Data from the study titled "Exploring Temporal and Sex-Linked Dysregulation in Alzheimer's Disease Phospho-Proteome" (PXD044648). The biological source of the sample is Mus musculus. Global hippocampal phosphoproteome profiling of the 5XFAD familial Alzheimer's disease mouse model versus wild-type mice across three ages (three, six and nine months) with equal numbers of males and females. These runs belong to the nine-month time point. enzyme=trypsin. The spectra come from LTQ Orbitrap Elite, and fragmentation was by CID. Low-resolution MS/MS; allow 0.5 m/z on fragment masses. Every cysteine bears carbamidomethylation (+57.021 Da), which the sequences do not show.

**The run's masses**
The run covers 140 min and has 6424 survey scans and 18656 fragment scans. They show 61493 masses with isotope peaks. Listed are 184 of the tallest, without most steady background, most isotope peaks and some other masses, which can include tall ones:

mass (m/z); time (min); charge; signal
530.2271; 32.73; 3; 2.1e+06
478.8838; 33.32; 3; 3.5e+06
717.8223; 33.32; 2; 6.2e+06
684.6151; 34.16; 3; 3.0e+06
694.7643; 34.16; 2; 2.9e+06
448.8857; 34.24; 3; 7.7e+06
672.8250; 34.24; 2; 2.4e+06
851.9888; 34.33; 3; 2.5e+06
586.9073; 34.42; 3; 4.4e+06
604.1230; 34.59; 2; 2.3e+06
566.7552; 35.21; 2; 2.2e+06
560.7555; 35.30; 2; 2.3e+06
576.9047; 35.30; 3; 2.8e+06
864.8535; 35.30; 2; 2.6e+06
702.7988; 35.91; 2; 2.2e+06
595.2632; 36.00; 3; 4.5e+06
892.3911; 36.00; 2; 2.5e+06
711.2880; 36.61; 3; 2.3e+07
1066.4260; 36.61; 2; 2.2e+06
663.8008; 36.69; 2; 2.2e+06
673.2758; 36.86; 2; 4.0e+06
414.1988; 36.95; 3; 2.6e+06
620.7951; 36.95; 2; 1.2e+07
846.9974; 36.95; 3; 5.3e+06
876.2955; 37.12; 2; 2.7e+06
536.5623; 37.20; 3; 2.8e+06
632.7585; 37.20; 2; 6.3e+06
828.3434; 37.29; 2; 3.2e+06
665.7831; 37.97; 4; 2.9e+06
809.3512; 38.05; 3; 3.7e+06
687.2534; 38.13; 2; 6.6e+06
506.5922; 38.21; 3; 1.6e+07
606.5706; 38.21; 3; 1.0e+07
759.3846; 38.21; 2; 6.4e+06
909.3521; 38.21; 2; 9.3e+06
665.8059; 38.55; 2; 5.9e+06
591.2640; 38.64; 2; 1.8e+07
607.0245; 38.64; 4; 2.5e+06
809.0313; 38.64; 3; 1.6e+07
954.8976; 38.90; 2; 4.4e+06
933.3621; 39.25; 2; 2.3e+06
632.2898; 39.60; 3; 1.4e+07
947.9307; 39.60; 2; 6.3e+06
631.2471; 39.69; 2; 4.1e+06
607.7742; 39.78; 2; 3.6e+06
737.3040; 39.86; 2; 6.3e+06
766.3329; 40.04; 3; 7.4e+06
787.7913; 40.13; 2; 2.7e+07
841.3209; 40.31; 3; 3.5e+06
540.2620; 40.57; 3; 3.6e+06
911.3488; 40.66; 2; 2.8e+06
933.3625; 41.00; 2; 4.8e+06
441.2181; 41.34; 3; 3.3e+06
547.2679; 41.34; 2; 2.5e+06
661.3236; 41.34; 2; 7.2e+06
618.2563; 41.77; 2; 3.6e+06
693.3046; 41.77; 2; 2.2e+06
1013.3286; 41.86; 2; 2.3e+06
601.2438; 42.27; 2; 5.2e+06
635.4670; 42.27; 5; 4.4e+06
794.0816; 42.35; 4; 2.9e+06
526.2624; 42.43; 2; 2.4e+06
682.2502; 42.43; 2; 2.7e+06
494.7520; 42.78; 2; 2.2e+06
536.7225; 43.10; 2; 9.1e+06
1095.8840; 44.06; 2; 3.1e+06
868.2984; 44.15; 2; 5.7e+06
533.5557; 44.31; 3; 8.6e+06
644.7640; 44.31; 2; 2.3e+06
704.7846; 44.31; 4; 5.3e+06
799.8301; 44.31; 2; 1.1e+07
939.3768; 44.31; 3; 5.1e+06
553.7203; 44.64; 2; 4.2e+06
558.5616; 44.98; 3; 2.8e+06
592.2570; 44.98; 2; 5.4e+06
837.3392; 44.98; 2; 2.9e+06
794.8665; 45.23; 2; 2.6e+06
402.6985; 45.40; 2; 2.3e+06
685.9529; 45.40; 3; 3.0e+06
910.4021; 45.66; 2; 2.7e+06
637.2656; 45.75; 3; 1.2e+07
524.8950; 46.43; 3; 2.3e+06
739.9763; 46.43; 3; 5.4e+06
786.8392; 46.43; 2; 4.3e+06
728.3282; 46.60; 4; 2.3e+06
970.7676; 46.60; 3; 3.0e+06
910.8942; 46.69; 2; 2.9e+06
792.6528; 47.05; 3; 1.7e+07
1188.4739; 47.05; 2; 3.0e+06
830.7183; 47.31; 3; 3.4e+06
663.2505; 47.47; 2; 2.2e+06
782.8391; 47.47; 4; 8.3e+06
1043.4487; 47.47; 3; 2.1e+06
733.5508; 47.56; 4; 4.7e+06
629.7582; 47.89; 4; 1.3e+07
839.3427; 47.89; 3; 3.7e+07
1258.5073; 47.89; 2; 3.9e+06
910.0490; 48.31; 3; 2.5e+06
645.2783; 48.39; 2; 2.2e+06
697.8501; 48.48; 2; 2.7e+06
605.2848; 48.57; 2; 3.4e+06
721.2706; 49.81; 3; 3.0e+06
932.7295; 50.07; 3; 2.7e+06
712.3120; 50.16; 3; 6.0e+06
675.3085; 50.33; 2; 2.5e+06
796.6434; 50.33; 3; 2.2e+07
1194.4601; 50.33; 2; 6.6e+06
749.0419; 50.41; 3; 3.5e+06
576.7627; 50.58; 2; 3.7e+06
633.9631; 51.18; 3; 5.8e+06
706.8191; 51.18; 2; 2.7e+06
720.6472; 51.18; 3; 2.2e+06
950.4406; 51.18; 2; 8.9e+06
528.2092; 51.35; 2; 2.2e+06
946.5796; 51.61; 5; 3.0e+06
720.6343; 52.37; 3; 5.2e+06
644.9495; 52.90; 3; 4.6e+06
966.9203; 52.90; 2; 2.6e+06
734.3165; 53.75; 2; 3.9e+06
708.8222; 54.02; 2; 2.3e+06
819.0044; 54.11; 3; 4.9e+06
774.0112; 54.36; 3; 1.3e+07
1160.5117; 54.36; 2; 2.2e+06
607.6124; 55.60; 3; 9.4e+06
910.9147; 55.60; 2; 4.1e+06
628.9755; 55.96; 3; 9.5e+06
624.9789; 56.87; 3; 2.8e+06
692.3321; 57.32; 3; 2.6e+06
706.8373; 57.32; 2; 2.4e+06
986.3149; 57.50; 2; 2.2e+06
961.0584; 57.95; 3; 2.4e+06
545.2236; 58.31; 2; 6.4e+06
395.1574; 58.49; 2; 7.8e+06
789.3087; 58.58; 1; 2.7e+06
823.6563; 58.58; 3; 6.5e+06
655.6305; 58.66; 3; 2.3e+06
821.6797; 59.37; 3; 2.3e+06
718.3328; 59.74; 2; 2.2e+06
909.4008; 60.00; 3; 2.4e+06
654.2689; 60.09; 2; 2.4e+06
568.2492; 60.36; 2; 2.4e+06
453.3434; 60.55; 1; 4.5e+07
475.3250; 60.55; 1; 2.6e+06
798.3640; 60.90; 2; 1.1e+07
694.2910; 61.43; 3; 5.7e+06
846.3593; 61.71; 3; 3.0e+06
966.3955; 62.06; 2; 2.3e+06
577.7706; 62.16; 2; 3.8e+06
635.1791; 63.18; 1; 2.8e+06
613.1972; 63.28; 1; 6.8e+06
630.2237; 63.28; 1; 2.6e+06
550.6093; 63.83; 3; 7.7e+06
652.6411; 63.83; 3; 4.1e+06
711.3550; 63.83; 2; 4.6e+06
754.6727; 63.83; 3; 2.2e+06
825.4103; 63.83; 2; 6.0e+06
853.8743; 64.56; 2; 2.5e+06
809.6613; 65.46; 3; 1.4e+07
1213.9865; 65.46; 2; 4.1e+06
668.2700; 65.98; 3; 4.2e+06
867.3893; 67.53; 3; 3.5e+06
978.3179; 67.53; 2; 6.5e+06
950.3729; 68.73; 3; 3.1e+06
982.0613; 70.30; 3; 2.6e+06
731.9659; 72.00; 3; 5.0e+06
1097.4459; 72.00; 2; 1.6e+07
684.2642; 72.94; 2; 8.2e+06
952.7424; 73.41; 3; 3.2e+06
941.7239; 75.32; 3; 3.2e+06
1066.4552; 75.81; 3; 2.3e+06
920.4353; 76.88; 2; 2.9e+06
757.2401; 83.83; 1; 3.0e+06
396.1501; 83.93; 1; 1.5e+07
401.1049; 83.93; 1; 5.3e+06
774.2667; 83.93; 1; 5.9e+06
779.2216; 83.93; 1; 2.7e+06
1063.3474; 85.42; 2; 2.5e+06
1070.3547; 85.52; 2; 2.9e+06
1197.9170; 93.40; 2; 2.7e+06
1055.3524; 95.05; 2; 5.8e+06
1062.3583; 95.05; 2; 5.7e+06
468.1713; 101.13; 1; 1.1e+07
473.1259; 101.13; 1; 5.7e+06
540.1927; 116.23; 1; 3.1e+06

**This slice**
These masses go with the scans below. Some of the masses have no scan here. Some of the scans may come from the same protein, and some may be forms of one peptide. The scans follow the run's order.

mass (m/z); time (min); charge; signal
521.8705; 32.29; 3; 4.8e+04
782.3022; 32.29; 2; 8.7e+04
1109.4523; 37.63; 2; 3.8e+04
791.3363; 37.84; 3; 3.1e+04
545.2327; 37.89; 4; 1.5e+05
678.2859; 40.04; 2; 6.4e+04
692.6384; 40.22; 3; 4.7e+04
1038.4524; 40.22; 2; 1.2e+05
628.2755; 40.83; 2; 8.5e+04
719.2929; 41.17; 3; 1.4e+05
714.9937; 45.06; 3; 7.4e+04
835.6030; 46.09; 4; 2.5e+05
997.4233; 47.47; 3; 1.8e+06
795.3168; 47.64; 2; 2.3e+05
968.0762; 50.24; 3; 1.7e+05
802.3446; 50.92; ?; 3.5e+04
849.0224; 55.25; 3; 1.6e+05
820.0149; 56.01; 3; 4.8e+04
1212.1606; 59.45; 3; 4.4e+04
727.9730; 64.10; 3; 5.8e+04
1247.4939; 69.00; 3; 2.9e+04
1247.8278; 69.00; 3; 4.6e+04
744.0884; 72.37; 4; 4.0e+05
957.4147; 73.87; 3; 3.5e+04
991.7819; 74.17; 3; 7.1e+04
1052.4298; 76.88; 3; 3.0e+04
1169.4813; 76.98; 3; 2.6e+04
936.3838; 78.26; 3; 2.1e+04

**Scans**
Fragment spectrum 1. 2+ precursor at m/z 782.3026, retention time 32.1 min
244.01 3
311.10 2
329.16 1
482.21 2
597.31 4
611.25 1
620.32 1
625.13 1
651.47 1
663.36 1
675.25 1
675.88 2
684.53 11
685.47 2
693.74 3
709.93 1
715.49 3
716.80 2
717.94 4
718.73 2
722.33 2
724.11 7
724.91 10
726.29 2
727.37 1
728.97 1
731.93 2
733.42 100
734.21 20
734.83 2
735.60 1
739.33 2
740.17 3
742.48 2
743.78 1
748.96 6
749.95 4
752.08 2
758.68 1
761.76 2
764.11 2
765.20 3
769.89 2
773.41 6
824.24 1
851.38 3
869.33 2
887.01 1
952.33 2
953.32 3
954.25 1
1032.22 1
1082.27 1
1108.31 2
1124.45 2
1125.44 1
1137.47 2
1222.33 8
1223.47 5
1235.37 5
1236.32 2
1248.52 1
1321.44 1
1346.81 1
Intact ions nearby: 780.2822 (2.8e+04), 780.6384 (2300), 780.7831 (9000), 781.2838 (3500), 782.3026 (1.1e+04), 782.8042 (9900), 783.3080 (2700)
Suggested sequence: KAEGAGT(ph)EEEGT(ph)PK
Match confidence: very strong, 99%
Protein: Brain acid soluble protein 1 (Basp1, Q91XV3)
Ions assigned:
- y(2), 244.01
- y(4), 482.21
- b(7)-H3PO4, 597.31
- y(6)-H2O, 722.33
- b(8)-H3PO4, 726.29
- b(8)-H3PO4 iso1, 727.37
- parent-H3PO4^2, 733.42
- y(6), 740.17
- parent-H2O^2, 773.41
- y(7)-H2O, 851.38
- y(7), 869.33
- y(8)-H3PO4, 952.33
- b(9), 953.32
- b(9) iso1, 954.25
- y(11)-H3PO4, 1137.47
- b(12)-H3PO4, 1222.33
- b(12)-H3PO4 iso1, 1223.47
- y(11), 1235.37
- y(11) iso1, 1236.32

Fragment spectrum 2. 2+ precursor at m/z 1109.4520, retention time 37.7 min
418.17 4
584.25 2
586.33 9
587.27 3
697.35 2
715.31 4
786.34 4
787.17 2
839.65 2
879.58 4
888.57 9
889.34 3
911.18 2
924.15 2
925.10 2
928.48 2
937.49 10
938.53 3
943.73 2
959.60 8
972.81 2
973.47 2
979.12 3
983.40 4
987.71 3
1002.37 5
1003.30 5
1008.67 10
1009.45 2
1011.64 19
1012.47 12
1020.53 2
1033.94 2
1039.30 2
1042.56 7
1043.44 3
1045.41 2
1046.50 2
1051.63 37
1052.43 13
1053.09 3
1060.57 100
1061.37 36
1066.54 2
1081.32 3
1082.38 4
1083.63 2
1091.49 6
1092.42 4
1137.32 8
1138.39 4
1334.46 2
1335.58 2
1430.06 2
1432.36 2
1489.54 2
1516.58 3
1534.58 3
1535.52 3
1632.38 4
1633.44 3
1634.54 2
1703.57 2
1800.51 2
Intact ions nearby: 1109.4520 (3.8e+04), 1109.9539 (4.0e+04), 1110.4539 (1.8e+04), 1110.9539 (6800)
Suggested sequence: SDAAPAAS(ph)DSKPSS(ph)AEPAPSSK
Match confidence: very weak, 35%
Runners-up: SDAAPAASDS(ph)KPSS(ph)AEPAPSSK [very weak, 25%]; SDAAPAASDS(ph)KPS(ph)SAEPAPSSK [very weak, 20%]; SDAAPAAS(ph)DSKPS(ph)SAEPAPSSK [very weak, 20%]
Protein: Brain acid soluble protein 1 (Basp1, Q91XV3)
Ions assigned for the first candidate:
- y(4), 418.17
- y(6), 586.33
- y(6) iso1, 587.27
- y(7)-H2O, 697.35
- y(7), 715.31
- y(8), 786.34
- y(8) iso1, 787.17
- y(18)-H3PO4^2 or y(17)^2, 888.57
- y(18)^2, 937.49
- y(20)-H3PO4^2, 959.60
- y(19)^2, 972.81
- b(11)-H3PO4, 983.40
- y(20)^2, 1008.67
- parent-H3PO4^2, 1060.57
- b(11), 1081.32
- y(11), 1137.32
- y(11) iso1, 1138.39
- b(14)-H3PO4, 1334.46
- b(14), 1432.36
- b(16)-H3PO4, 1534.58
- b(16)-H3PO4 iso1, 1535.52

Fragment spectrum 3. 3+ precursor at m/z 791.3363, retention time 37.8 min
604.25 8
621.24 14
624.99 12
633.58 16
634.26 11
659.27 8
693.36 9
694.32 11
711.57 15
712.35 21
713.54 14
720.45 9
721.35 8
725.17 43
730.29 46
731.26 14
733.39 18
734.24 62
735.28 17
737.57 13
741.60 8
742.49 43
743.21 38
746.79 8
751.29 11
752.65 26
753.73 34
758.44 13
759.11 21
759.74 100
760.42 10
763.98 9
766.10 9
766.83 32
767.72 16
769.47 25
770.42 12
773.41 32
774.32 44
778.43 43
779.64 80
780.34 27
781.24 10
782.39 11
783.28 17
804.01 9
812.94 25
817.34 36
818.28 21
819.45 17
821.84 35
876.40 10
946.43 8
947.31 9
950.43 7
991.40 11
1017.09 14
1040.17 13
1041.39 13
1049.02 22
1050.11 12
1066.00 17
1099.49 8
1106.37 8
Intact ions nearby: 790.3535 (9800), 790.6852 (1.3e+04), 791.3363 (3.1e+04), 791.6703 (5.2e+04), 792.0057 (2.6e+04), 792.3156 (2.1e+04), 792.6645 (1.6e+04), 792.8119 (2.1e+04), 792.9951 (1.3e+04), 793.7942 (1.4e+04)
Suggested sequence: RSS(ph)PINSQSQTCESPNQDTR
Match confidence: moderate, 75%
Runners-up: RS(ph)SPINSQSQTCESPNQDTR [very weak, 20%]
Protein: Protein unc-80 homolog (Unc80, Q8BLN6)
Ions assigned for the first candidate:
- y(10)^2 or b(5)-NH3, 604.25
- b(5), 621.24
- y(11)-H2O^2, 659.27
- y(6), 730.29
- y(6) iso1, 731.26
- b(13)^2, 778.43
- y(7), 817.34
- y(7) iso1, 818.28
- b(14)^2, 821.84
- y(15)^2, 876.40
- y(8), 946.43
- b(8), 950.43
- b(17)^2, 991.40
- b(18)^2, 1049.02
- y(9), 1106.37

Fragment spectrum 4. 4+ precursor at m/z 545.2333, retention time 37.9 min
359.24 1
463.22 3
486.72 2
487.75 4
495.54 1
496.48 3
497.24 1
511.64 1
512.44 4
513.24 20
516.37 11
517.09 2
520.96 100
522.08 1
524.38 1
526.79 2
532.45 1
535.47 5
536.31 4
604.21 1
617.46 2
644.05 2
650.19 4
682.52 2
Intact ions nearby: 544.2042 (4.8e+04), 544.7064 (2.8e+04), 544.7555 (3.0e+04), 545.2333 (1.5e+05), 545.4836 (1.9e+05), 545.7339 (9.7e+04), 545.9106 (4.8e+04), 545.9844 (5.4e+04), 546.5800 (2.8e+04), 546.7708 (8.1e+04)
Suggested sequence: VMHTQCHST(ph)PDSAEDVRK
Match confidence: very weak, 35%
Runners-up: VMHTQCHS(ph)TPDSAEDVRK [very weak, 20%]; VMHTQCHSTPDS(ph)AEDVRK [very weak, 15%]; VMHT(ph)QCHSTPDSAEDVRK [very weak, 15%]
Protein: Alpha-2-HS-glycoprotein (Ahsg, P29699)
Ions assigned for the first candidate:
- parent-H3PO4^4, 520.96
- y(16)^3, 650.19

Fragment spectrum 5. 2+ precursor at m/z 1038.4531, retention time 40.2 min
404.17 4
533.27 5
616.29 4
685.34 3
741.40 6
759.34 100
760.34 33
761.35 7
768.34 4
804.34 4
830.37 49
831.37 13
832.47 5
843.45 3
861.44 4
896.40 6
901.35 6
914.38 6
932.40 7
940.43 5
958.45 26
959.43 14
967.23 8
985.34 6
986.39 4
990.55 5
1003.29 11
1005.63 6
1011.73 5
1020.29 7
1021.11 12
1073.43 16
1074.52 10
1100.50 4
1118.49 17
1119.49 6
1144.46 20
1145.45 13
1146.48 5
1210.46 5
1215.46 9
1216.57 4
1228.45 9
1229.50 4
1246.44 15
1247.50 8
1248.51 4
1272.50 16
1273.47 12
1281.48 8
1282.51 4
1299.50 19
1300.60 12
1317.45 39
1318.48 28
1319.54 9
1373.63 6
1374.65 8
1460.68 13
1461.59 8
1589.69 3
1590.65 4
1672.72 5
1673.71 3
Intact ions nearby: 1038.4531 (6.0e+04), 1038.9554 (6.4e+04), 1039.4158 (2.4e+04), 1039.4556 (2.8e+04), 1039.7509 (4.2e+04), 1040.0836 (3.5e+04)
Suggested sequence: AGEASAESTGAADGAAPEEGEAK
Match confidence: very strong, 99%
Protein: Brain acid soluble protein 1 (Basp1, Q91XV3)
Ions assigned:
- y(4), 404.17
- y(5), 533.27
- b(7), 616.29
- b(8)-H2O, 685.34
- y(7)-H2O, 741.40
- y(7), 759.34
- y(7) iso1, 760.34
- b(9), 804.34
- y(8), 830.37
- y(8) iso1, 831.37
- b(10), 861.44
- y(9), 901.35
- b(11)-H2O, 914.38
- b(11), 932.40
- y(10)-H2O, 940.43
- y(10), 958.45
- y(10) iso1, 959.43
- b(12)-H2O, 985.34
- b(12), 1003.29
- y(11), 1073.43
- y(11) iso1, 1074.52
- b(13)-H2O, 1100.50
- b(13), 1118.49
- b(13) iso1, 1119.49
- y(12), 1144.46
- y(12) iso1, 1145.45
- y(13), 1215.46
- y(13) iso1, 1216.57
- b(15)-H2O, 1228.45
- b(15)-H2O iso1, 1229.50
- b(15), 1246.44
- b(15) iso1, 1247.50
- y(14), 1272.50
- y(14) iso1, 1273.47
- b(16)-H2O, 1299.50
- b(16)-H2O iso1, 1300.60
- b(16), 1317.45
- b(16) iso1, 1318.48
- y(15), 1373.63
- y(16), 1460.68
- y(16) iso1, 1461.59
- y(17), 1589.69
- y(17) iso1, 1590.65
- b(19), 1672.72
- b(19) iso1, 1673.71

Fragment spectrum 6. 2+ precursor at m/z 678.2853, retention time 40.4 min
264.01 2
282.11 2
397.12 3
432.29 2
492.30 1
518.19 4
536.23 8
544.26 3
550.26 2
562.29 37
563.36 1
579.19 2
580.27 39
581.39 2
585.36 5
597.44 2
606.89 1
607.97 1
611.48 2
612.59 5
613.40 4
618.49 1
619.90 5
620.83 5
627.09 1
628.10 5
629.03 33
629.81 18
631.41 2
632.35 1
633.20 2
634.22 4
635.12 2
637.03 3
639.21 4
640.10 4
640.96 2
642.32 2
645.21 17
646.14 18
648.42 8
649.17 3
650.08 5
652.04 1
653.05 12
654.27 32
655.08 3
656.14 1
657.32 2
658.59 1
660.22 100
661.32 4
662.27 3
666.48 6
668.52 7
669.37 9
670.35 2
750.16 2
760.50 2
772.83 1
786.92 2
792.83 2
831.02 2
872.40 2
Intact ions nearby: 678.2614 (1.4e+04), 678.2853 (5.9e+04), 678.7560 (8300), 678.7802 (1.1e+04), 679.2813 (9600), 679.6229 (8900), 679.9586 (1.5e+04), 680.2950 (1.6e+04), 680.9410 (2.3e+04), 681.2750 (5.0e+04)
Suggested sequence: QFEEDSQSEEK
Match confidence: strong, 90%
Protein: Centrosomal protein of 70 kDa (Cep70, Q6IQY5)
Ions assigned:
- parent-H2O^2, 669.37

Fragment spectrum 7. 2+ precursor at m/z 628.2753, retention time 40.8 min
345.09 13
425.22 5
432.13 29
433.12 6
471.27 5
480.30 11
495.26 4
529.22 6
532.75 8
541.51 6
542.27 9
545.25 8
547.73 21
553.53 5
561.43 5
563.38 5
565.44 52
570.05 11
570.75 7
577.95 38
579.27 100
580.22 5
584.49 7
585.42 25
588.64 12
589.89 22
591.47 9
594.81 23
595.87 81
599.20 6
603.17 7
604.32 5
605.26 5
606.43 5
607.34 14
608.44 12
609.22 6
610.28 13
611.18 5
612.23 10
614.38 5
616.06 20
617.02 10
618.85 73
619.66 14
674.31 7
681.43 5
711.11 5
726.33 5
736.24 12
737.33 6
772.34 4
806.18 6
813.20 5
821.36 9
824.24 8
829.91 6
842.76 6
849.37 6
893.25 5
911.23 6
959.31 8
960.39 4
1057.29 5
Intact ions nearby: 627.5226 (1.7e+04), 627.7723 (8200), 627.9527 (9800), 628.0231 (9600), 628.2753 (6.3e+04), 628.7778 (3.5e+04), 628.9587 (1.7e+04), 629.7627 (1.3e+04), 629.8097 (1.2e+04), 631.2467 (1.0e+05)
Suggested sequence: TPS(ph)SEEISPTK
Match confidence: weak, 45%
Runners-up: TPSS(ph)EEISPTK [very weak, 35%]
Protein: RalA-binding protein 1 (Ralbp1, Q62172), if the peptide is right
Ions assigned for the first candidate:
- y(3), 345.09
- a(4), 425.22
- y(4), 432.13
- y(4) iso1, 433.12
- y(9)-H3PO4^2, 480.30
- y(5), 545.25
- y(10)^2, 577.95
- parent-H3PO4^2, 579.27
- parent-H2O^2, 618.85
- y(6), 674.31
- b(6), 711.11
- b(7)-H3PO4, 726.33
- b(7)-H2O, 806.18
- b(8)-H3PO4, 813.20
- b(7), 824.24
- b(8)-H2O, 893.25
- b(8), 911.23
- y(9)-H3PO4, 959.31
- y(9)-H3PO4 iso1, 960.39

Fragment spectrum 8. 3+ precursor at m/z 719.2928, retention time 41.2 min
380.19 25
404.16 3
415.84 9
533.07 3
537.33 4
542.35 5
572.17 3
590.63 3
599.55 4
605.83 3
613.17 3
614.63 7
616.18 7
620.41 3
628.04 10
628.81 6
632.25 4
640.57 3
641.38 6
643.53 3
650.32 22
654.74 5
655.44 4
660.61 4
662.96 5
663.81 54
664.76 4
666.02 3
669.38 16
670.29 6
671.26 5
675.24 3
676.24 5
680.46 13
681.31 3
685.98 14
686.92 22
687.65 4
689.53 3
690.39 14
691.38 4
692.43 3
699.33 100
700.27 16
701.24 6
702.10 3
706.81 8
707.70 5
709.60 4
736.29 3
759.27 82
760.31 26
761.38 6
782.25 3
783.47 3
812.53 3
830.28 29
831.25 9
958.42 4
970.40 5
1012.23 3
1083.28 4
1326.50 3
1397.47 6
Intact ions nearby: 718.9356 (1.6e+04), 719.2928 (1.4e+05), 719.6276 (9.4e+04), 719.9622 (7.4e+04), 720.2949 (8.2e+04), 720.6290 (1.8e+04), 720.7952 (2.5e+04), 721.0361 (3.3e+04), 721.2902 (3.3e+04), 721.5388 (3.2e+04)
Suggested sequence: AGEASAES(ph)TGAADGAAPEEGEAK
Match confidence: weak, 45%
Runners-up: AGEAS(ph)AESTGAADGAAPEEGEAK [weak, 40%]
Protein: Brain acid soluble protein 1 (Basp1, Q91XV3)
Ions assigned for the first candidate:
- y(7)^2, 380.19
- y(4), 404.16
- y(8)^2, 415.84
- y(11)^2, 537.33
- b(7), 616.18
- b(14)^2 or y(14)-H2O^2, 628.04
- b(16)-H3PO4^2, 650.32
- b(15)^2, 663.81
- parent-H3PO4^3, 686.92
- b(16)-H2O^2, 690.39
- b(16)^2, 699.33
- y(7), 759.27
- y(7) iso1, 760.31
- y(8), 830.28
- y(8) iso1, 831.25
- y(10), 958.42
- b(11), 1012.23
- b(12), 1083.28
- b(15), 1326.50
- b(16), 1397.47

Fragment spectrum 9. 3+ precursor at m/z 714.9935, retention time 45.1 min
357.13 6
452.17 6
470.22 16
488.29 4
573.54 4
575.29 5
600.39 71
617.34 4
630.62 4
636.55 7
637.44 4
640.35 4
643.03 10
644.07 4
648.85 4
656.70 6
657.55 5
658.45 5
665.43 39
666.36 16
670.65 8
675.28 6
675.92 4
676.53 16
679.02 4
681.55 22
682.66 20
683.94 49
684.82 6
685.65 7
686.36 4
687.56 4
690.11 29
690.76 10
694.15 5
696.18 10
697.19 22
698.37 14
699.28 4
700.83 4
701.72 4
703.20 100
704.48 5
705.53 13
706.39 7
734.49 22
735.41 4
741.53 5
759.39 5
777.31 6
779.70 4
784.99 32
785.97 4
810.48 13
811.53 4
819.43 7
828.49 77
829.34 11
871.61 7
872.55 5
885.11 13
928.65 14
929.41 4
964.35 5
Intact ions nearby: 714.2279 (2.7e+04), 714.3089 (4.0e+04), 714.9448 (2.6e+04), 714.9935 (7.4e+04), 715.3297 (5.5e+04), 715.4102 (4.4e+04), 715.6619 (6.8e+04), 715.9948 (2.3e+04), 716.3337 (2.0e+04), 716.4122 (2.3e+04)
Suggested sequence: DTASLSTTPSES(ph)PRAQATSR
Match confidence: weak, 40%
Runners-up: DTASLSTTPSESPRAQATS(ph)R [very weak, 20%]; DTASLSTTPS(ph)ESPRAQATSR [very weak, 15%]; DTASLSTTPSESPRAQAT(ph)SR [very weak, 10%]
Protein: Gephyrin (Gphn, Q8BUV3)
Ions assigned for the first candidate:
- b(4)-H2O, 357.13
- b(5)-H2O, 470.22
- b(5), 488.29
- b(6), 575.29
- y(18)^3, 643.03
- y(12)^2, 683.94
- y(13)^2, 734.49
- b(8)-H2O, 759.39
- b(8), 777.31
- y(14)^2, 784.99
- y(15)^2, 828.49
- y(16)^2, 885.11
- y(17)^2, 928.65

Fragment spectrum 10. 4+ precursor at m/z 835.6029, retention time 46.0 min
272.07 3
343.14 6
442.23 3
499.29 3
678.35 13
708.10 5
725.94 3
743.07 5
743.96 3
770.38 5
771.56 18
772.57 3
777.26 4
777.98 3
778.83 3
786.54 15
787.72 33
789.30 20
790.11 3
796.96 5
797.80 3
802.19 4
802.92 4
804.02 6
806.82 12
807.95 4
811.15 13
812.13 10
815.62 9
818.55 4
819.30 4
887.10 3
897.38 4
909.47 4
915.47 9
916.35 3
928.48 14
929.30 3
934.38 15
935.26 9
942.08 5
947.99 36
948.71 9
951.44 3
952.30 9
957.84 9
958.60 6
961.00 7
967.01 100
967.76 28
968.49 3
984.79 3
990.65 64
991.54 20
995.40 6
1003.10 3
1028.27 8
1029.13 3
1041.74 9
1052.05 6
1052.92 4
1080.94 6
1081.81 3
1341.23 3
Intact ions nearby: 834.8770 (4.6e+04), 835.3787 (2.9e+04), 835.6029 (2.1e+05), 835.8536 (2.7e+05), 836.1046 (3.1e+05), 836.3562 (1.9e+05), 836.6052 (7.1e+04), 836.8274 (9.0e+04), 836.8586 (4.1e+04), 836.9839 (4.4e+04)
Suggested sequence: VSALAGPSSDDENEEES(ph)KPEKEDEPQEDAK
Match confidence: weak, 45%
Runners-up: VSALAGPS(ph)SDDENEEESKPEKEDEPQEDAK [very weak, 30%]; VSALAGPSS(ph)DDENEEESKPEKEDEPQEDAK [very weak, 25%]
Protein: E3 ubiquitin-protein ligase HECTD1 (Hectd1, Q69ZR2)
Ions assigned for the first candidate:
- b(5), 442.23
- b(6), 499.29
- b(9), 770.38
- y(20)-H3PO4^3, 786.54
- b(16)-H2O^2 or y(14)-H3PO4^2, 806.82
- parent-H3PO4^4, 811.15
- b(16)^2, 815.62
- y(25)-H3PO4^3, 934.38
- y(24)^3, 947.99
- y(26)-H3PO4^3, 957.84
- y(25)^3, 967.01
- y(26)^3, 990.65
- y(27)^3, 1028.27
- b(28)^3, 1041.74

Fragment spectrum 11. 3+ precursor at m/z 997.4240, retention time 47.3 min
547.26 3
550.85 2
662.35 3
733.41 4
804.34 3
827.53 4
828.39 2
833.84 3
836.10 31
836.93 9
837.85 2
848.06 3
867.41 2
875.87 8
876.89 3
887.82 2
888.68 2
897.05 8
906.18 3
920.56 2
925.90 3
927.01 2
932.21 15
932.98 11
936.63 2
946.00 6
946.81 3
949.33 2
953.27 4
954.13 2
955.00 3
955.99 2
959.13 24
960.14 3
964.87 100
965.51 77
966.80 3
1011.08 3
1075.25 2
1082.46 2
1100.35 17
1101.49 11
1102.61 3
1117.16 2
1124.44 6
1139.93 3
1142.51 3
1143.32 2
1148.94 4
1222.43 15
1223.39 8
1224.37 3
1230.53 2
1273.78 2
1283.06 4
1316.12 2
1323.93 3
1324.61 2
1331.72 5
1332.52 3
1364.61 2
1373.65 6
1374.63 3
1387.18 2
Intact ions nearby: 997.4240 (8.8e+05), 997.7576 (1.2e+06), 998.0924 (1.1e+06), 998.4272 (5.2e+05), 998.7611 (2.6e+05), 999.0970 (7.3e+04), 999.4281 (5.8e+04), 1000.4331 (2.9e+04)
Suggested sequence: KAEGAGT(ph)EEEGT(ph)PKESEPQAAADATEVK
Match confidence: moderate, 80%
Runners-up: KAEGAGT(ph)EEEGTPKES(ph)EPQAAADATEVK [very weak, 10%]
Protein: Brain acid soluble protein 1 (Basp1, Q91XV3)
Ions assigned for the first candidate:
- y(5), 547.26
- y(6), 662.35
- y(7), 733.41
- y(8), 804.34
- y(16)^2, 836.10
- b(17)-H3PO4^2, 897.05
- b(9), 953.27
- b(9) iso1, 954.13
- parent-H3PO4^3, 964.87
- y(11), 1100.35
- y(11) iso1, 1101.49
- b(12)-H3PO4 or b(23)^2, 1222.43
- y(25)^2, 1331.72

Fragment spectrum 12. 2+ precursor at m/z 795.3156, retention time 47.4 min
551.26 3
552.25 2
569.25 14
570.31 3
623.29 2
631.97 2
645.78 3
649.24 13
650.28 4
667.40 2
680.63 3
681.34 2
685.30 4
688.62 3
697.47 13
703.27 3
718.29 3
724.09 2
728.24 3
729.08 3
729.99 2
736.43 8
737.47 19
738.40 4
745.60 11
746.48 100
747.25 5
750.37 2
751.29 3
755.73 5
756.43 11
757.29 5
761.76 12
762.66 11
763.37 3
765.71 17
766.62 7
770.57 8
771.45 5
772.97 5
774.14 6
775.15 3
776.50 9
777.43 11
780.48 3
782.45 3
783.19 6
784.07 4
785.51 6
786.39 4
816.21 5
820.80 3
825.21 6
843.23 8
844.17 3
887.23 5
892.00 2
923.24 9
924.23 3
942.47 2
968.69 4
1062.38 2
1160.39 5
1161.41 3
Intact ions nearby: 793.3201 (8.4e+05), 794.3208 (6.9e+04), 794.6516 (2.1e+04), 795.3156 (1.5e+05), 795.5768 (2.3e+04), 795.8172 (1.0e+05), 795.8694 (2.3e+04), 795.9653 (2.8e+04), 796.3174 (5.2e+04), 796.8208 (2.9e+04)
Suggested sequence: ASAAEGSEAS(ph)PPS(ph)LR
Match confidence: very strong, 98%
Protein: Kelch repeat and BTB domain-containing protein 11 (Kbtbd11, Q8BNW9)
Ions assigned:
- y(5)-H3PO4, 551.26
- y(5), 649.24
- y(5) iso1, 650.28
- b(8)-H2O, 685.30
- b(8), 703.27
- y(6)-H3PO4, 718.29
- parent-H3PO4^2, 746.48
- b(9)-H2O, 756.43
- b(9)-H2O iso1, 757.29
- b(9), 774.14
- b(9) iso1, 775.15
- y(6), 816.21
- b(10)-H3PO4, 843.23
- b(10)-H3PO4 iso1, 844.17
- y(7), 887.23
- b(10)-H2O, 923.24
- b(10)-H2O iso1, 924.23
- y(10)-H3PO4, 1062.38
- y(10), 1160.39
- y(10) iso1, 1161.41

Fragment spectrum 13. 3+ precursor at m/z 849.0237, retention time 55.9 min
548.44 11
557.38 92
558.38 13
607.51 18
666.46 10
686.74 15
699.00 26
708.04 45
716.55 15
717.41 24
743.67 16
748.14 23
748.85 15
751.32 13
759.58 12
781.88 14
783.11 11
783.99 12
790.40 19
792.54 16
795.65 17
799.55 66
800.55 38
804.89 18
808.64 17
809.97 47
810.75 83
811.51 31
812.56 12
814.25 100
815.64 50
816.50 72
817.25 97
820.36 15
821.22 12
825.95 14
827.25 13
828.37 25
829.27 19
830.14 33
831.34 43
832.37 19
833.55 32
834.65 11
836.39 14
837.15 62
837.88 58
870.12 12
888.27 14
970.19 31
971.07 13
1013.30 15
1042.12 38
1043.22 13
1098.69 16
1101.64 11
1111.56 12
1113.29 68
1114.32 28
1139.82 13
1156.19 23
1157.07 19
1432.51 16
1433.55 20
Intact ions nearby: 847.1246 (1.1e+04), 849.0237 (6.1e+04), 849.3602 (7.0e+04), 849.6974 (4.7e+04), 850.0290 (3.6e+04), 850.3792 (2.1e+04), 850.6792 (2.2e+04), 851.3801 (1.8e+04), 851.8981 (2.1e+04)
Suggested sequence: SFDLGSPKPGDETTPQGDSADEKS(ph)
Match confidence: weak, 50%
Runners-up: SFDLGSPKPGDETTPQGDS(ph)ADEKS [weak, 50%]
Protein: Kalirin (Kalrn, A2CG49)
Ions assigned for the first candidate:
- y(10)^2, 557.38
- b(13)^2, 666.46
- b(14)-H2O^2, 708.04
- y(8)-H3PO4, 790.40
- y(16)-H3PO4^2 or y(15)^2, 808.64
- parent-H3PO4^3, 816.50
- y(23)^3 or b(16)-H2O^2, 820.36
- y(7), 831.34
- y(8), 888.27
- y(18)^2, 970.19
- y(19)^2, 1013.30
- y(20)^2, 1042.12
- y(21)^2, 1098.69
- b(11), 1101.64
- y(10), 1113.29
- y(10) iso1, 1114.32
- y(22)^2, 1156.19
- b(14), 1432.51

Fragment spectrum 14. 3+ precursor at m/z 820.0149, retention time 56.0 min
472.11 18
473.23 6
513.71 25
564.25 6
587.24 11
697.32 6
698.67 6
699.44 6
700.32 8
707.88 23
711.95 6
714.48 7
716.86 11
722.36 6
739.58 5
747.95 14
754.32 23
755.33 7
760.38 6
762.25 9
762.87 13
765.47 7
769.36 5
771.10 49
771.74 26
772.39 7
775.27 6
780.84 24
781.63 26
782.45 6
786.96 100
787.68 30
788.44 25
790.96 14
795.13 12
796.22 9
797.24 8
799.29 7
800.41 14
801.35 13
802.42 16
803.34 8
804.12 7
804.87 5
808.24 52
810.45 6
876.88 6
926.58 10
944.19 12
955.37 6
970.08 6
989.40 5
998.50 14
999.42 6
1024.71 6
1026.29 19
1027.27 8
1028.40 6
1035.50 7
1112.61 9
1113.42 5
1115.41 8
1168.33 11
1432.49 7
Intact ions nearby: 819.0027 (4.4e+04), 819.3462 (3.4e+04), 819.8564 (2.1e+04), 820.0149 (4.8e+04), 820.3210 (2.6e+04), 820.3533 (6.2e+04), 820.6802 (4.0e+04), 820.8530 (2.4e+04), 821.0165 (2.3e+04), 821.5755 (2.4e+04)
Suggested sequence: SFDLGSPKPGDETTPQGDS(ph)ADEK
Match confidence: strong, 90%
Protein: Kalirin (Kalrn, A2CG49)
Ions assigned:
- y(9)^2, 513.71
- y(10)^2, 564.25
- b(14)-H2O^2, 707.88
- b(14)^2, 716.86
- parent-H3PO4^3, 786.96
- y(17)^2, 926.58
- y(18)^2, 970.08
- y(19)^2, 998.50
- y(9), 1026.29
- y(9) iso1, 1027.27
- y(21)^2, 1112.61
- b(14), 1432.49

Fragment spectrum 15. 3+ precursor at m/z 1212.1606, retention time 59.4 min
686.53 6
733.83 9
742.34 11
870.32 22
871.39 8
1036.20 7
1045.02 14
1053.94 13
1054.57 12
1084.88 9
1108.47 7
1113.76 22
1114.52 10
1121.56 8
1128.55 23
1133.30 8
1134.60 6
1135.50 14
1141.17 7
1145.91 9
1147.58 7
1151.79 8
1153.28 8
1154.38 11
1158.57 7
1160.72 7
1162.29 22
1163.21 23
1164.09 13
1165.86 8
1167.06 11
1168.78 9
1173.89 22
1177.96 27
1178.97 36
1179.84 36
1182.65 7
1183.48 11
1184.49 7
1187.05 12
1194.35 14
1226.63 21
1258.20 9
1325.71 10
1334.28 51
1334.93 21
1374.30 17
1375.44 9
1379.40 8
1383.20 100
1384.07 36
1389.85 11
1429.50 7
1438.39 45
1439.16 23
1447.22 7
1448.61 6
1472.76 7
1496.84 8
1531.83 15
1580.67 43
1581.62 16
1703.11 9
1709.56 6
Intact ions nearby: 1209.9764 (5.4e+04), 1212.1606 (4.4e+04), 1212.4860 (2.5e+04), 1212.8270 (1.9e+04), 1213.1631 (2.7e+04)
Suggested sequence: VMDEPAVQPSEPVS(ph)PSCDYDTETDEAKEDDAK
Match confidence: weak, 55%
Runners-up: VMDEPAVQPSEPVSPSCDY(ph)DTETDEAKEDDAK [very weak, 30%]
Protein: Diacylglycerol kinase eta (Dgkh, D3YXJ0)
Ions assigned for the first candidate:
- y(13)^2, 733.83
- b(7), 742.34
- b(8), 870.32
- b(8) iso1, 871.39
- y(18)^2, 1045.02
- b(10), 1054.57
- b(19)^2, 1084.88
- y(10), 1121.56
- y(19)^2, 1128.55
- y(20)^2, 1177.96
- b(11), 1183.48
- b(11) iso1, 1184.49
- y(21)^2, 1226.63
- y(23)-H2O^2, 1325.71
- y(23)^2, 1334.93
- y(24)^2, 1383.20
- y(25)^2, 1447.22
- y(26)^2, 1496.84
- y(28)-H3PO4^2 or y(27)^2, 1531.83
- y(28)^2, 1580.67
- y(30)^2, 1703.11
- b(30)^2, 1709.56

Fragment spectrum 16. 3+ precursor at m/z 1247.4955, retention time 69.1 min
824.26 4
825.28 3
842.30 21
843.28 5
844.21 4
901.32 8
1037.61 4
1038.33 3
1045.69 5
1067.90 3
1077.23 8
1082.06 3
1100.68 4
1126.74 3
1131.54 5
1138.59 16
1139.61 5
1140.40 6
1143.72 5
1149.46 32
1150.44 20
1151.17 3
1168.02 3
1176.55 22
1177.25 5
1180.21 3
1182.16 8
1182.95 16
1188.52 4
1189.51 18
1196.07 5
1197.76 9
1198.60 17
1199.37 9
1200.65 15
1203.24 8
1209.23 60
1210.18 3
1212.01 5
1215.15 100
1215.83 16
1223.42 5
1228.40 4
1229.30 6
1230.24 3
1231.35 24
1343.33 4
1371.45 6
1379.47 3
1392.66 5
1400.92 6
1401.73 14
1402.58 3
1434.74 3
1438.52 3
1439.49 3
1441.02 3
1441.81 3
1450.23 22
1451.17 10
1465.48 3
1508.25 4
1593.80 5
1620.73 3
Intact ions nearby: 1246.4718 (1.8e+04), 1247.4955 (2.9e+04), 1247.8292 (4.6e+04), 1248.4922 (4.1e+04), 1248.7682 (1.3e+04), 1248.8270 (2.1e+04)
Suggested sequence: SSHQDATDPEALWGVHQTEADS(ph)TS(ph)EGPEDEAQR
Match confidence: weak, 40%
Runners-up: SSHQDATDPEALWGVHQTEADST(ph)S(ph)EGPEDEAQR [very weak, 25%]; SSHQDATDPEALWGVHQTEADS(ph)T(ph)SEGPEDEAQR [very weak, 10%]; SSHQDATDPEALWGVHQT(ph)EADSTS(ph)EGPEDEAQR [very weak, 5%]
Protein: Inverted formin-2 (Inf2, Q0GNC1)
Ions assigned for the first candidate:
- b(8), 842.30
- b(8) iso1, 843.28
- y(8), 901.32
- b(19)^2, 1045.69
- b(21)^2, 1138.59
- y(31)^3 or b(32)^3, 1189.51
- y(21)-H3PO4^2, 1196.07
- y(11)-H3PO4, 1200.65
- parent-H3PO4^3, 1215.15
- b(23)-H3PO4^2, 1223.42
- b(25)-H3PO4^2, 1371.45
- y(24)^2, 1401.73
- b(13), 1438.52
- b(13) iso1, 1439.49
- y(25)^2, 1450.23
- y(12), 1465.48
- y(28)^2, 1593.80

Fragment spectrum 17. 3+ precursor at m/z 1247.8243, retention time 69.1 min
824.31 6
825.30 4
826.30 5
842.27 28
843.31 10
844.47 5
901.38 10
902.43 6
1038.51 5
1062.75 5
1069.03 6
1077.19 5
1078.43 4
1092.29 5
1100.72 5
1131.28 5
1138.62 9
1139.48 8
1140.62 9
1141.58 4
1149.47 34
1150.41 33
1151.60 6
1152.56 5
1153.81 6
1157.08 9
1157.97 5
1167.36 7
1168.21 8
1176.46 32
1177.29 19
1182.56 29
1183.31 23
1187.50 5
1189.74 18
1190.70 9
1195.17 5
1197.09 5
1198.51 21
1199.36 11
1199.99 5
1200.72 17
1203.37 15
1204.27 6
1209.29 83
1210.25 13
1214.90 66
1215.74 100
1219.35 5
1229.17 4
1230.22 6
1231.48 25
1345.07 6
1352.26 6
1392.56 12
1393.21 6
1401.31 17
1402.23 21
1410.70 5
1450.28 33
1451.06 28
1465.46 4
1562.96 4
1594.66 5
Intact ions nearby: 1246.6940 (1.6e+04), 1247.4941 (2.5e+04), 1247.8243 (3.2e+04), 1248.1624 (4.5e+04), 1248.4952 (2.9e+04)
Suggested sequence: SSHQDATDPEALWGVHQTEADS(ph)TS(ph)EGPEDEAQR at M+1
Match confidence: weak, 40%
Runners-up: SSHQDATDPEALWGVHQTEADST(ph)S(ph)EGPEDEAQR at M+1 [very weak, 20%]; SSHQDATDPEALWGVHQTEADS(ph)T(ph)SEGPEDEAQR at M+1 [very weak, 10%]; SSHQDATDPEALWGVHQT(ph)EADSTS(ph)EGPEDEAQR at M+1 [very weak, 5%]
Protein: Inverted formin-2 (Inf2, Q0GNC1), if the peptide is right
Ions assigned for the first candidate:
- b(8), 842.27
- b(8) iso1, 843.31
- y(8), 901.38
- y(8) iso1, 902.43
- b(21)^2, 1138.62
- b(32)-H3PO4^3 or y(31)-H3PO4^3, 1157.08
- y(31)^3 or b(32)^3, 1189.74
- parent-H3PO4^3, 1214.90
- y(24)-H2O^2, 1392.56
- y(25)-H3PO4^2 or y(24)^2, 1401.31
- y(25)^2, 1450.28
- y(12), 1465.46
- b(15), 1594.66

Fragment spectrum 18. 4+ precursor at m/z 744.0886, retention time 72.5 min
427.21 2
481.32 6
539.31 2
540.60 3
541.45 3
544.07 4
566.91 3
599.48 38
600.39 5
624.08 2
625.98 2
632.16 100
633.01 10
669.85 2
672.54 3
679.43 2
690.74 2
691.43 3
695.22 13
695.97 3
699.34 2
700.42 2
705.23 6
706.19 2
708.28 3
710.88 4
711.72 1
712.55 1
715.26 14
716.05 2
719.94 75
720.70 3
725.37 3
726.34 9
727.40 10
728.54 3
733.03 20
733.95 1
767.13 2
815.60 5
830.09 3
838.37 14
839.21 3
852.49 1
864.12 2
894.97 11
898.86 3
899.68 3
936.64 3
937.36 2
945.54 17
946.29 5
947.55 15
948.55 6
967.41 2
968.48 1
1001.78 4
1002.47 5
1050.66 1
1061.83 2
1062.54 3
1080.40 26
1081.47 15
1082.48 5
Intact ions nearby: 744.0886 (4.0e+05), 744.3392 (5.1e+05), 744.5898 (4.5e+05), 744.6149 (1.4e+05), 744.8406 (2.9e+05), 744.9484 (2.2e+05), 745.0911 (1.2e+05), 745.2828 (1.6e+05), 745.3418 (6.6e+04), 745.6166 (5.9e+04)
Suggested sequence: EVHDELEDLPS(ph)PPPPLS(ph)PPPTTSPHK
Match confidence: weak, 45%
Runners-up: EVHDELEDLPS(ph)PPPPLSPPPTTS(ph)PHK [very weak, 35%]
Protein: Gephyrin (Gphn, Q8BUV3), if the peptide is right
Ions assigned for the first candidate:
- y(17)-H3PO4^3 or y(16)^3, 599.48
- y(17)^3, 632.16
- b(6)-H2O, 705.23
- b(6)-H2O iso1, 706.19
- parent-H3PO4^4, 719.94
- y(15)^2, 815.60
- y(17)^2, 947.55
- b(8), 967.41
- b(8) iso1, 968.48
- b(9)-H2O, 1062.54
- b(9), 1080.40
- b(9) iso1, 1081.47

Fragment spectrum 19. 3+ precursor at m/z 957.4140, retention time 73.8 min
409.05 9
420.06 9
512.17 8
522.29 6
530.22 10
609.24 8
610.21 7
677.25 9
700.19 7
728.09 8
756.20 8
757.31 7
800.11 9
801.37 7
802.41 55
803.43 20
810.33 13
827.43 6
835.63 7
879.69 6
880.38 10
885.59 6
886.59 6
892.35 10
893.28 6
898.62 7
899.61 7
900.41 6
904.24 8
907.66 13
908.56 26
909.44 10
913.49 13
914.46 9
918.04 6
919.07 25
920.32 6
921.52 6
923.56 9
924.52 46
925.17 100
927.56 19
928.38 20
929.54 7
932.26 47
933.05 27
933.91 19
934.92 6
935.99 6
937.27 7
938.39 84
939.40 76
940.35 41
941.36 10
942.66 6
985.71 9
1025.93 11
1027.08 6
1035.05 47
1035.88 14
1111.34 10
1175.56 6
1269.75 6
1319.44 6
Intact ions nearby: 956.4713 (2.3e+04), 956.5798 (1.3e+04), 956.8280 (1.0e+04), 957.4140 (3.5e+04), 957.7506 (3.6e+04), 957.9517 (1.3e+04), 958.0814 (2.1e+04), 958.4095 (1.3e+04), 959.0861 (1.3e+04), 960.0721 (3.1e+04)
Suggested sequence: VPPGIGPAIPEEDTVES(ph)ASDES(ph)LGESK
Match confidence: very weak, 20%
Runners-up: VPPGIGPAIPEEDTVESAS(ph)DES(ph)LGESK [very weak, 15%]; VPPGIGPAIPEEDTVES(ph)ASDESLGES(ph)K [very weak, 15%]; VPPGIGPAIPEEDTVESAS(ph)DESLGES(ph)K [very weak, 10%]
Protein: Diacylglycerol kinase eta (Dgkh, D3YXJ0), if the peptide is right
Ions assigned for the first candidate:
- y(4), 420.06
- y(14)^2, 800.11
- b(16)^2, 801.37
- b(9), 802.41
- b(9) iso1, 803.43
- b(10), 899.61
- parent-H3PO4^3, 925.17
- y(17)-H3PO4^2, 937.27
- y(18)-H2O^2, 1025.93
- y(18)^2, 1035.05
- y(21)^2, 1175.56

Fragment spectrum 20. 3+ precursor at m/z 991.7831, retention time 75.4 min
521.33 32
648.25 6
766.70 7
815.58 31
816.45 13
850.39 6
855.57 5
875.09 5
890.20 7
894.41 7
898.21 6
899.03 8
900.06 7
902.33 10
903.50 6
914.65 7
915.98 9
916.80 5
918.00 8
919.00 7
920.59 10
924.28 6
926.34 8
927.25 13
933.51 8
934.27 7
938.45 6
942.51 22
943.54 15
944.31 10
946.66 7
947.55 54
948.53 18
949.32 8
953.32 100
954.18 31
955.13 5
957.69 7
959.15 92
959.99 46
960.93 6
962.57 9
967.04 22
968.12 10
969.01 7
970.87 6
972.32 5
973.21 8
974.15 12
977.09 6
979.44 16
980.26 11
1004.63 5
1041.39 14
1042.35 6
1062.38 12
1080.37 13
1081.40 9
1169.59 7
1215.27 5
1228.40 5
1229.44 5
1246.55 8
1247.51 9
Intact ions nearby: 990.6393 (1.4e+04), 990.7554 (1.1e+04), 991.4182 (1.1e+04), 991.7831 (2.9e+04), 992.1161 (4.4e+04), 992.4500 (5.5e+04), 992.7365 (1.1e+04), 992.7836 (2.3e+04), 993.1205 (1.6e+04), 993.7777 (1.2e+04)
Suggested sequence: EVHDELEDLPS(ph)PPPPLSPPPTTS(ph)PHK
Match confidence: moderate, 65%
Runners-up: EVHDELEDLPSPPPPLS(ph)PPPTTS(ph)PHK [very weak, 10%]; EVHDELEDLPS(ph)PPPPLSPPPTT(ph)SPHK [very weak, 5%]; EVHDELEDLPS(ph)PPPPLSPPPT(ph)TSPHK [very weak, 5%]
Protein: Gephyrin (Gphn, Q8BUV3)
Ions assigned for the first candidate:
- y(9)^2, 521.33
- y(15)^2, 815.58
- y(16)^2, 899.03
- b(17)-H3PO4^2, 918.00
- y(8)-H2O, 926.34
- y(8)-NH3, 927.25
- y(17)^2, 947.55
- parent-H3PO4^3, 959.15
- b(17)^2, 967.04
- y(9), 1041.39
- y(9) iso1, 1042.35
- b(9)-H2O, 1062.38
- b(9), 1080.37
- b(9) iso1, 1081.40
- b(11)-H3PO4, 1246.55
- y(22)^2, 1247.51

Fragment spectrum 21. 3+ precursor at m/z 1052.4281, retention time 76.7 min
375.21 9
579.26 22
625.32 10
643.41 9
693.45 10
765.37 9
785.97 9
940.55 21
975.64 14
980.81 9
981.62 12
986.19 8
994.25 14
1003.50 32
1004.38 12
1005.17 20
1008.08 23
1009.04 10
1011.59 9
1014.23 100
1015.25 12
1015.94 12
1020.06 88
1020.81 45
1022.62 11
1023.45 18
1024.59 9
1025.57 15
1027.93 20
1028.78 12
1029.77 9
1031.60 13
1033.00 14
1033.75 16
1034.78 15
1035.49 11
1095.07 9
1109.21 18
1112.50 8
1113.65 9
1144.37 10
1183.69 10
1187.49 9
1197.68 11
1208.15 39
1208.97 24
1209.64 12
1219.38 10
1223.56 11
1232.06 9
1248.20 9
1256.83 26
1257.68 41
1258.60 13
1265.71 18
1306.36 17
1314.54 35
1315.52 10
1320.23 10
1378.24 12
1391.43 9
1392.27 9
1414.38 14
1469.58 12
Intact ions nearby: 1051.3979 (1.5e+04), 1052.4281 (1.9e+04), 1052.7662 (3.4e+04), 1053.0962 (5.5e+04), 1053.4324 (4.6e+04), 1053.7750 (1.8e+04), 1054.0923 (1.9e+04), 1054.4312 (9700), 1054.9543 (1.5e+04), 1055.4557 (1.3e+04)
Suggested sequence: ESLAQGPDAATADELSS(ph)LGSDS(ph)EANGFAER
Match confidence: very weak, 20%
Runners-up: ESLAQGPDAATADELS(ph)SLGSDS(ph)EANGFAER [very weak, 20%]; ESLAQGPDAATADELSS(ph)LGS(ph)DSEANGFAER [very weak, 15%]; ESLAQGPDAATADELS(ph)SLGS(ph)DSEANGFAER [very weak, 15%]
Protein: TBC1 domain family member 10A (Tbc1d10a, P58802), if the peptide is right
Ions assigned for the first candidate:
- y(3), 375.21
- y(5), 579.26
- y(6), 693.45
- b(10), 940.55
- parent-H3PO4^3, 1020.06
- y(18)^2, 1022.62
- b(11)-H2O, 1023.45
- b(11)-H2O iso1, 1024.59
- y(21)-H3PO4^2, 1095.07
- b(12), 1112.50
- y(21)^2, 1144.37
- b(24)^2, 1232.06
- y(26)^2, 1378.24
- b(27)^2, 1391.43
- b(15), 1469.58

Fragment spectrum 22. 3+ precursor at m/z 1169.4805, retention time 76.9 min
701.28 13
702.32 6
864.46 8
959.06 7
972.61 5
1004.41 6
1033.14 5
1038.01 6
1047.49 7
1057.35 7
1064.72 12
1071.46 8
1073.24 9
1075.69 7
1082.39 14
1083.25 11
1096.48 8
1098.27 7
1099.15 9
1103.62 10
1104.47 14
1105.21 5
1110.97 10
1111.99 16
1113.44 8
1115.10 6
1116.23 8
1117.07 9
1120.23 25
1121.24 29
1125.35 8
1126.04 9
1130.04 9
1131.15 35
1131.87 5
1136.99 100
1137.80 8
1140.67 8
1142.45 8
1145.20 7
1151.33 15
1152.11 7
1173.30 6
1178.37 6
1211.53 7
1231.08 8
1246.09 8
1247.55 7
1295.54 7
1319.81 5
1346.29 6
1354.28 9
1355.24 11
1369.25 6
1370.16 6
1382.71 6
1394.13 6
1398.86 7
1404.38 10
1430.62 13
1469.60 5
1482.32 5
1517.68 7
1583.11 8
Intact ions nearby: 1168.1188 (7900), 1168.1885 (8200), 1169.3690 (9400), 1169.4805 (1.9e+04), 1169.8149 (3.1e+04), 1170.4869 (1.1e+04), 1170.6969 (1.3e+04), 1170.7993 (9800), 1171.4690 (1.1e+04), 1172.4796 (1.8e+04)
Suggested sequence: NLNNSNLFSPVNHDSEDLAS(ph)PS(ph)EYPENGER at M+1
Match confidence: very weak, 20%
Runners-up: NLNNSNLFS(ph)PVNHDSEDLAS(ph)PSEYPENGER at M+1 [very weak, 15%]; NLNNSNLFSPVNHDS(ph)EDLAS(ph)PSEYPENGER at M+1 [very weak, 10%]; NLNNSNLFS(ph)PVNHDS(ph)EDLASPSEYPENGER at M+1 [very weak, 5%]
Protein: Nuclear pore complex protein Nup98-Nup96 (Nup98, Q6PFD9), if the peptide is right
Ions assigned for the first candidate:
- y(6), 701.28
- y(6) iso1, 702.32
- y(7), 864.46
- b(9), 1004.41
- y(18)-H3PO4^2, 1047.49
- y(18)^2, 1096.48
- y(19)-H3PO4^2, 1104.47
- b(20)-H2O^2, 1116.23
- y(29)^3, 1131.15
- parent-H3PO4^3, 1136.99
- y(9)-H2O, 1142.45
- y(22)-H3PO4^2, 1246.09
- y(23)-H3PO4^2, 1319.81
- b(24)-H3PO4^2, 1354.28
- y(25)^2, 1482.32

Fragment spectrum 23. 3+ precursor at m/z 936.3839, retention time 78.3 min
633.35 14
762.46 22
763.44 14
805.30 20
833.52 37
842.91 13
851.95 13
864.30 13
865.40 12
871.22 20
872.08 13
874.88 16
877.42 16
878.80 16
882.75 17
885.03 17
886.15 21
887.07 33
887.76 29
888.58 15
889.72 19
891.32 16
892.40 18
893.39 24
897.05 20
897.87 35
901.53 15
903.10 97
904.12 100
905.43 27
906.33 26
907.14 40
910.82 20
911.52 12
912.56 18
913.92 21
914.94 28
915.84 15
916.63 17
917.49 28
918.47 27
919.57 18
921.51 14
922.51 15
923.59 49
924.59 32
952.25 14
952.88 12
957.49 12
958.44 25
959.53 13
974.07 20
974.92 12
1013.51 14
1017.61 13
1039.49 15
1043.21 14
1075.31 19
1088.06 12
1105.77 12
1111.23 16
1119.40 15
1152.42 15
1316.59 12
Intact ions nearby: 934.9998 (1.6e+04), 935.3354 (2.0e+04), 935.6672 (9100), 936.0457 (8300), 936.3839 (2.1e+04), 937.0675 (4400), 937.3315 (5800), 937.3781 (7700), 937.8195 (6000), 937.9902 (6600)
Suggested sequence: TDRT(ph)PAT(ph)PDDDLDESLAAEESELR at M+1
Match confidence: weak, 45%
Runners-up: T(ph)DRT(ph)PATPDDDLDESLAAEESELR at M+1 [very weak, 20%]; T(ph)DRTPAT(ph)PDDDLDESLAAEESELR at M+1 [very weak, 10%]
Protein: Janus kinase and microtubule interacting protein 2 (Jakmip2, D3YXK0), if the peptide is right
Ions assigned for the first candidate:
- y(5), 633.35
- y(6), 762.46
- y(6) iso1, 763.44
- b(7)-H3PO4, 805.30
- y(7), 833.52
- b(14)^2, 851.95
- y(17)^2 or b(16)^2, 952.25
- b(18)-H3PO4^2, 974.07
- y(9), 1017.61
- y(18)^2, 1043.21
- b(23)^2, 1316.59

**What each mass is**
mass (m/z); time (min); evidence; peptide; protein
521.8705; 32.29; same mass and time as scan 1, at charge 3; KAEGAGT(ph)EEEGT(ph)PK; Basp1
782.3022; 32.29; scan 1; KAEGAGT(ph)EEEGT(ph)PK; Basp1
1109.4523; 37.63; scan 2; SDAAPAAS(ph)DSKPSS(ph)AEPAPSSK (site uncertain); Basp1
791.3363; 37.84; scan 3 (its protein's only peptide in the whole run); RSS(ph)PINSQSQTCESPNQDTR (site uncertain); Unc80 (rests on one peptide)
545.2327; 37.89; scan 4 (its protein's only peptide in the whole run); VMHTQCHST(ph)PDSAEDVRK (site uncertain); Ahsg (rests on one peptide)
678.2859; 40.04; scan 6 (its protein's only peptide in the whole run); QFEEDSQSEEK; Cep70 (rests on one peptide)
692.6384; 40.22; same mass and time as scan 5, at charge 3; AGEASAESTGAADGAAPEEGEAK; Basp1
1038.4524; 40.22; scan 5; AGEASAESTGAADGAAPEEGEAK; Basp1
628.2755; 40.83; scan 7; TPS(ph)SEEISPTK (only a guess); Ralbp1, if the peptide is right
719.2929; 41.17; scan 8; AGEASAES(ph)TGAADGAAPEEGEAK (site uncertain); Basp1
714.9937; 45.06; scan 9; DTASLSTTPSES(ph)PRAQATSR (site uncertain); Gphn
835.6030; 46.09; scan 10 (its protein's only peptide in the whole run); VSALAGPSSDDENEEES(ph)KPEKEDEPQEDAK (site uncertain); Hectd1 (rests on one peptide)
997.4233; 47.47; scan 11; KAEGAGT(ph)EEEGT(ph)PKESEPQAAADATEVK (site uncertain); Basp1
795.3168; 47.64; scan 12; ASAAEGSEAS(ph)PPS(ph)LR; Kbtbd11
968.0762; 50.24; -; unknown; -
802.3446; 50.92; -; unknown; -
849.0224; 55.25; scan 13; SFDLGSPKPGDETTPQGDSADEKS(ph) (site uncertain); Kalrn
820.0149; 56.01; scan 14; SFDLGSPKPGDETTPQGDS(ph)ADEK; Kalrn
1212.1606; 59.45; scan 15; VMDEPAVQPSEPVS(ph)PSCDYDTETDEAKEDDAK (site uncertain); Dgkh
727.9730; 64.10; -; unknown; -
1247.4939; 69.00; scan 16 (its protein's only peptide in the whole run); SSHQDATDPEALWGVHQTEADS(ph)TS(ph)EGPEDEAQR (site uncertain); Inf2 (rests on one peptide)
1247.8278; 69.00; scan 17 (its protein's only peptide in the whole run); SSHQDATDPEALWGVHQTEADS(ph)TS(ph)EGPEDEAQR at M+1 (only a guess); Inf2, if the peptide is right (rests on one peptide)
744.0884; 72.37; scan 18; EVHDELEDLPS(ph)PPPPLS(ph)PPPTTSPHK (only a guess); Gphn, if the peptide is right
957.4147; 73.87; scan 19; VPPGIGPAIPEEDTVES(ph)ASDES(ph)LGESK (only a guess); Dgkh, if the peptide is right
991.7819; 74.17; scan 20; EVHDELEDLPS(ph)PPPPLSPPPTTS(ph)PHK (site uncertain); Gphn
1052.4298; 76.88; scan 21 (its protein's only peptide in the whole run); ESLAQGPDAATADELSS(ph)LGSDS(ph)EANGFAER (only a guess); Tbc1d10a, if the peptide is right (rests on one peptide)
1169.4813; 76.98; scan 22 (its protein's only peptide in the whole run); NLNNSNLFSPVNHDSEDLAS(ph)PS(ph)EYPENGER at M+1 (only a guess); Nup98, if the peptide is right (rests on one peptide)
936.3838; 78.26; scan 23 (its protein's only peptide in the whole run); TDRT(ph)PAT(ph)PDDDLDESLAAEESELR at M+1 (only a guess); Jakmip2, if the peptide is right (rests on one peptide)

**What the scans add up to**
- Scans 1, 2, 5, 8 and 11: 4 peptides of Brain acid soluble protein 1 (Basp1, Q91XV3). These scans cover residues 25-52, 124-146 and 160-181 of its 226 residues.
- Scans 9 and 20: 2 peptides of Gephyrin (Gphn, Q8BUV3). These scans cover residues 178-203 and 259-278 of its 769 residues. Scan 18 may belong here too.
- Scans 13 and 14: 2 peptides of Kalirin (Kalrn, A2CG49). These scans cover residues 1771-1794 of its 2964 residues.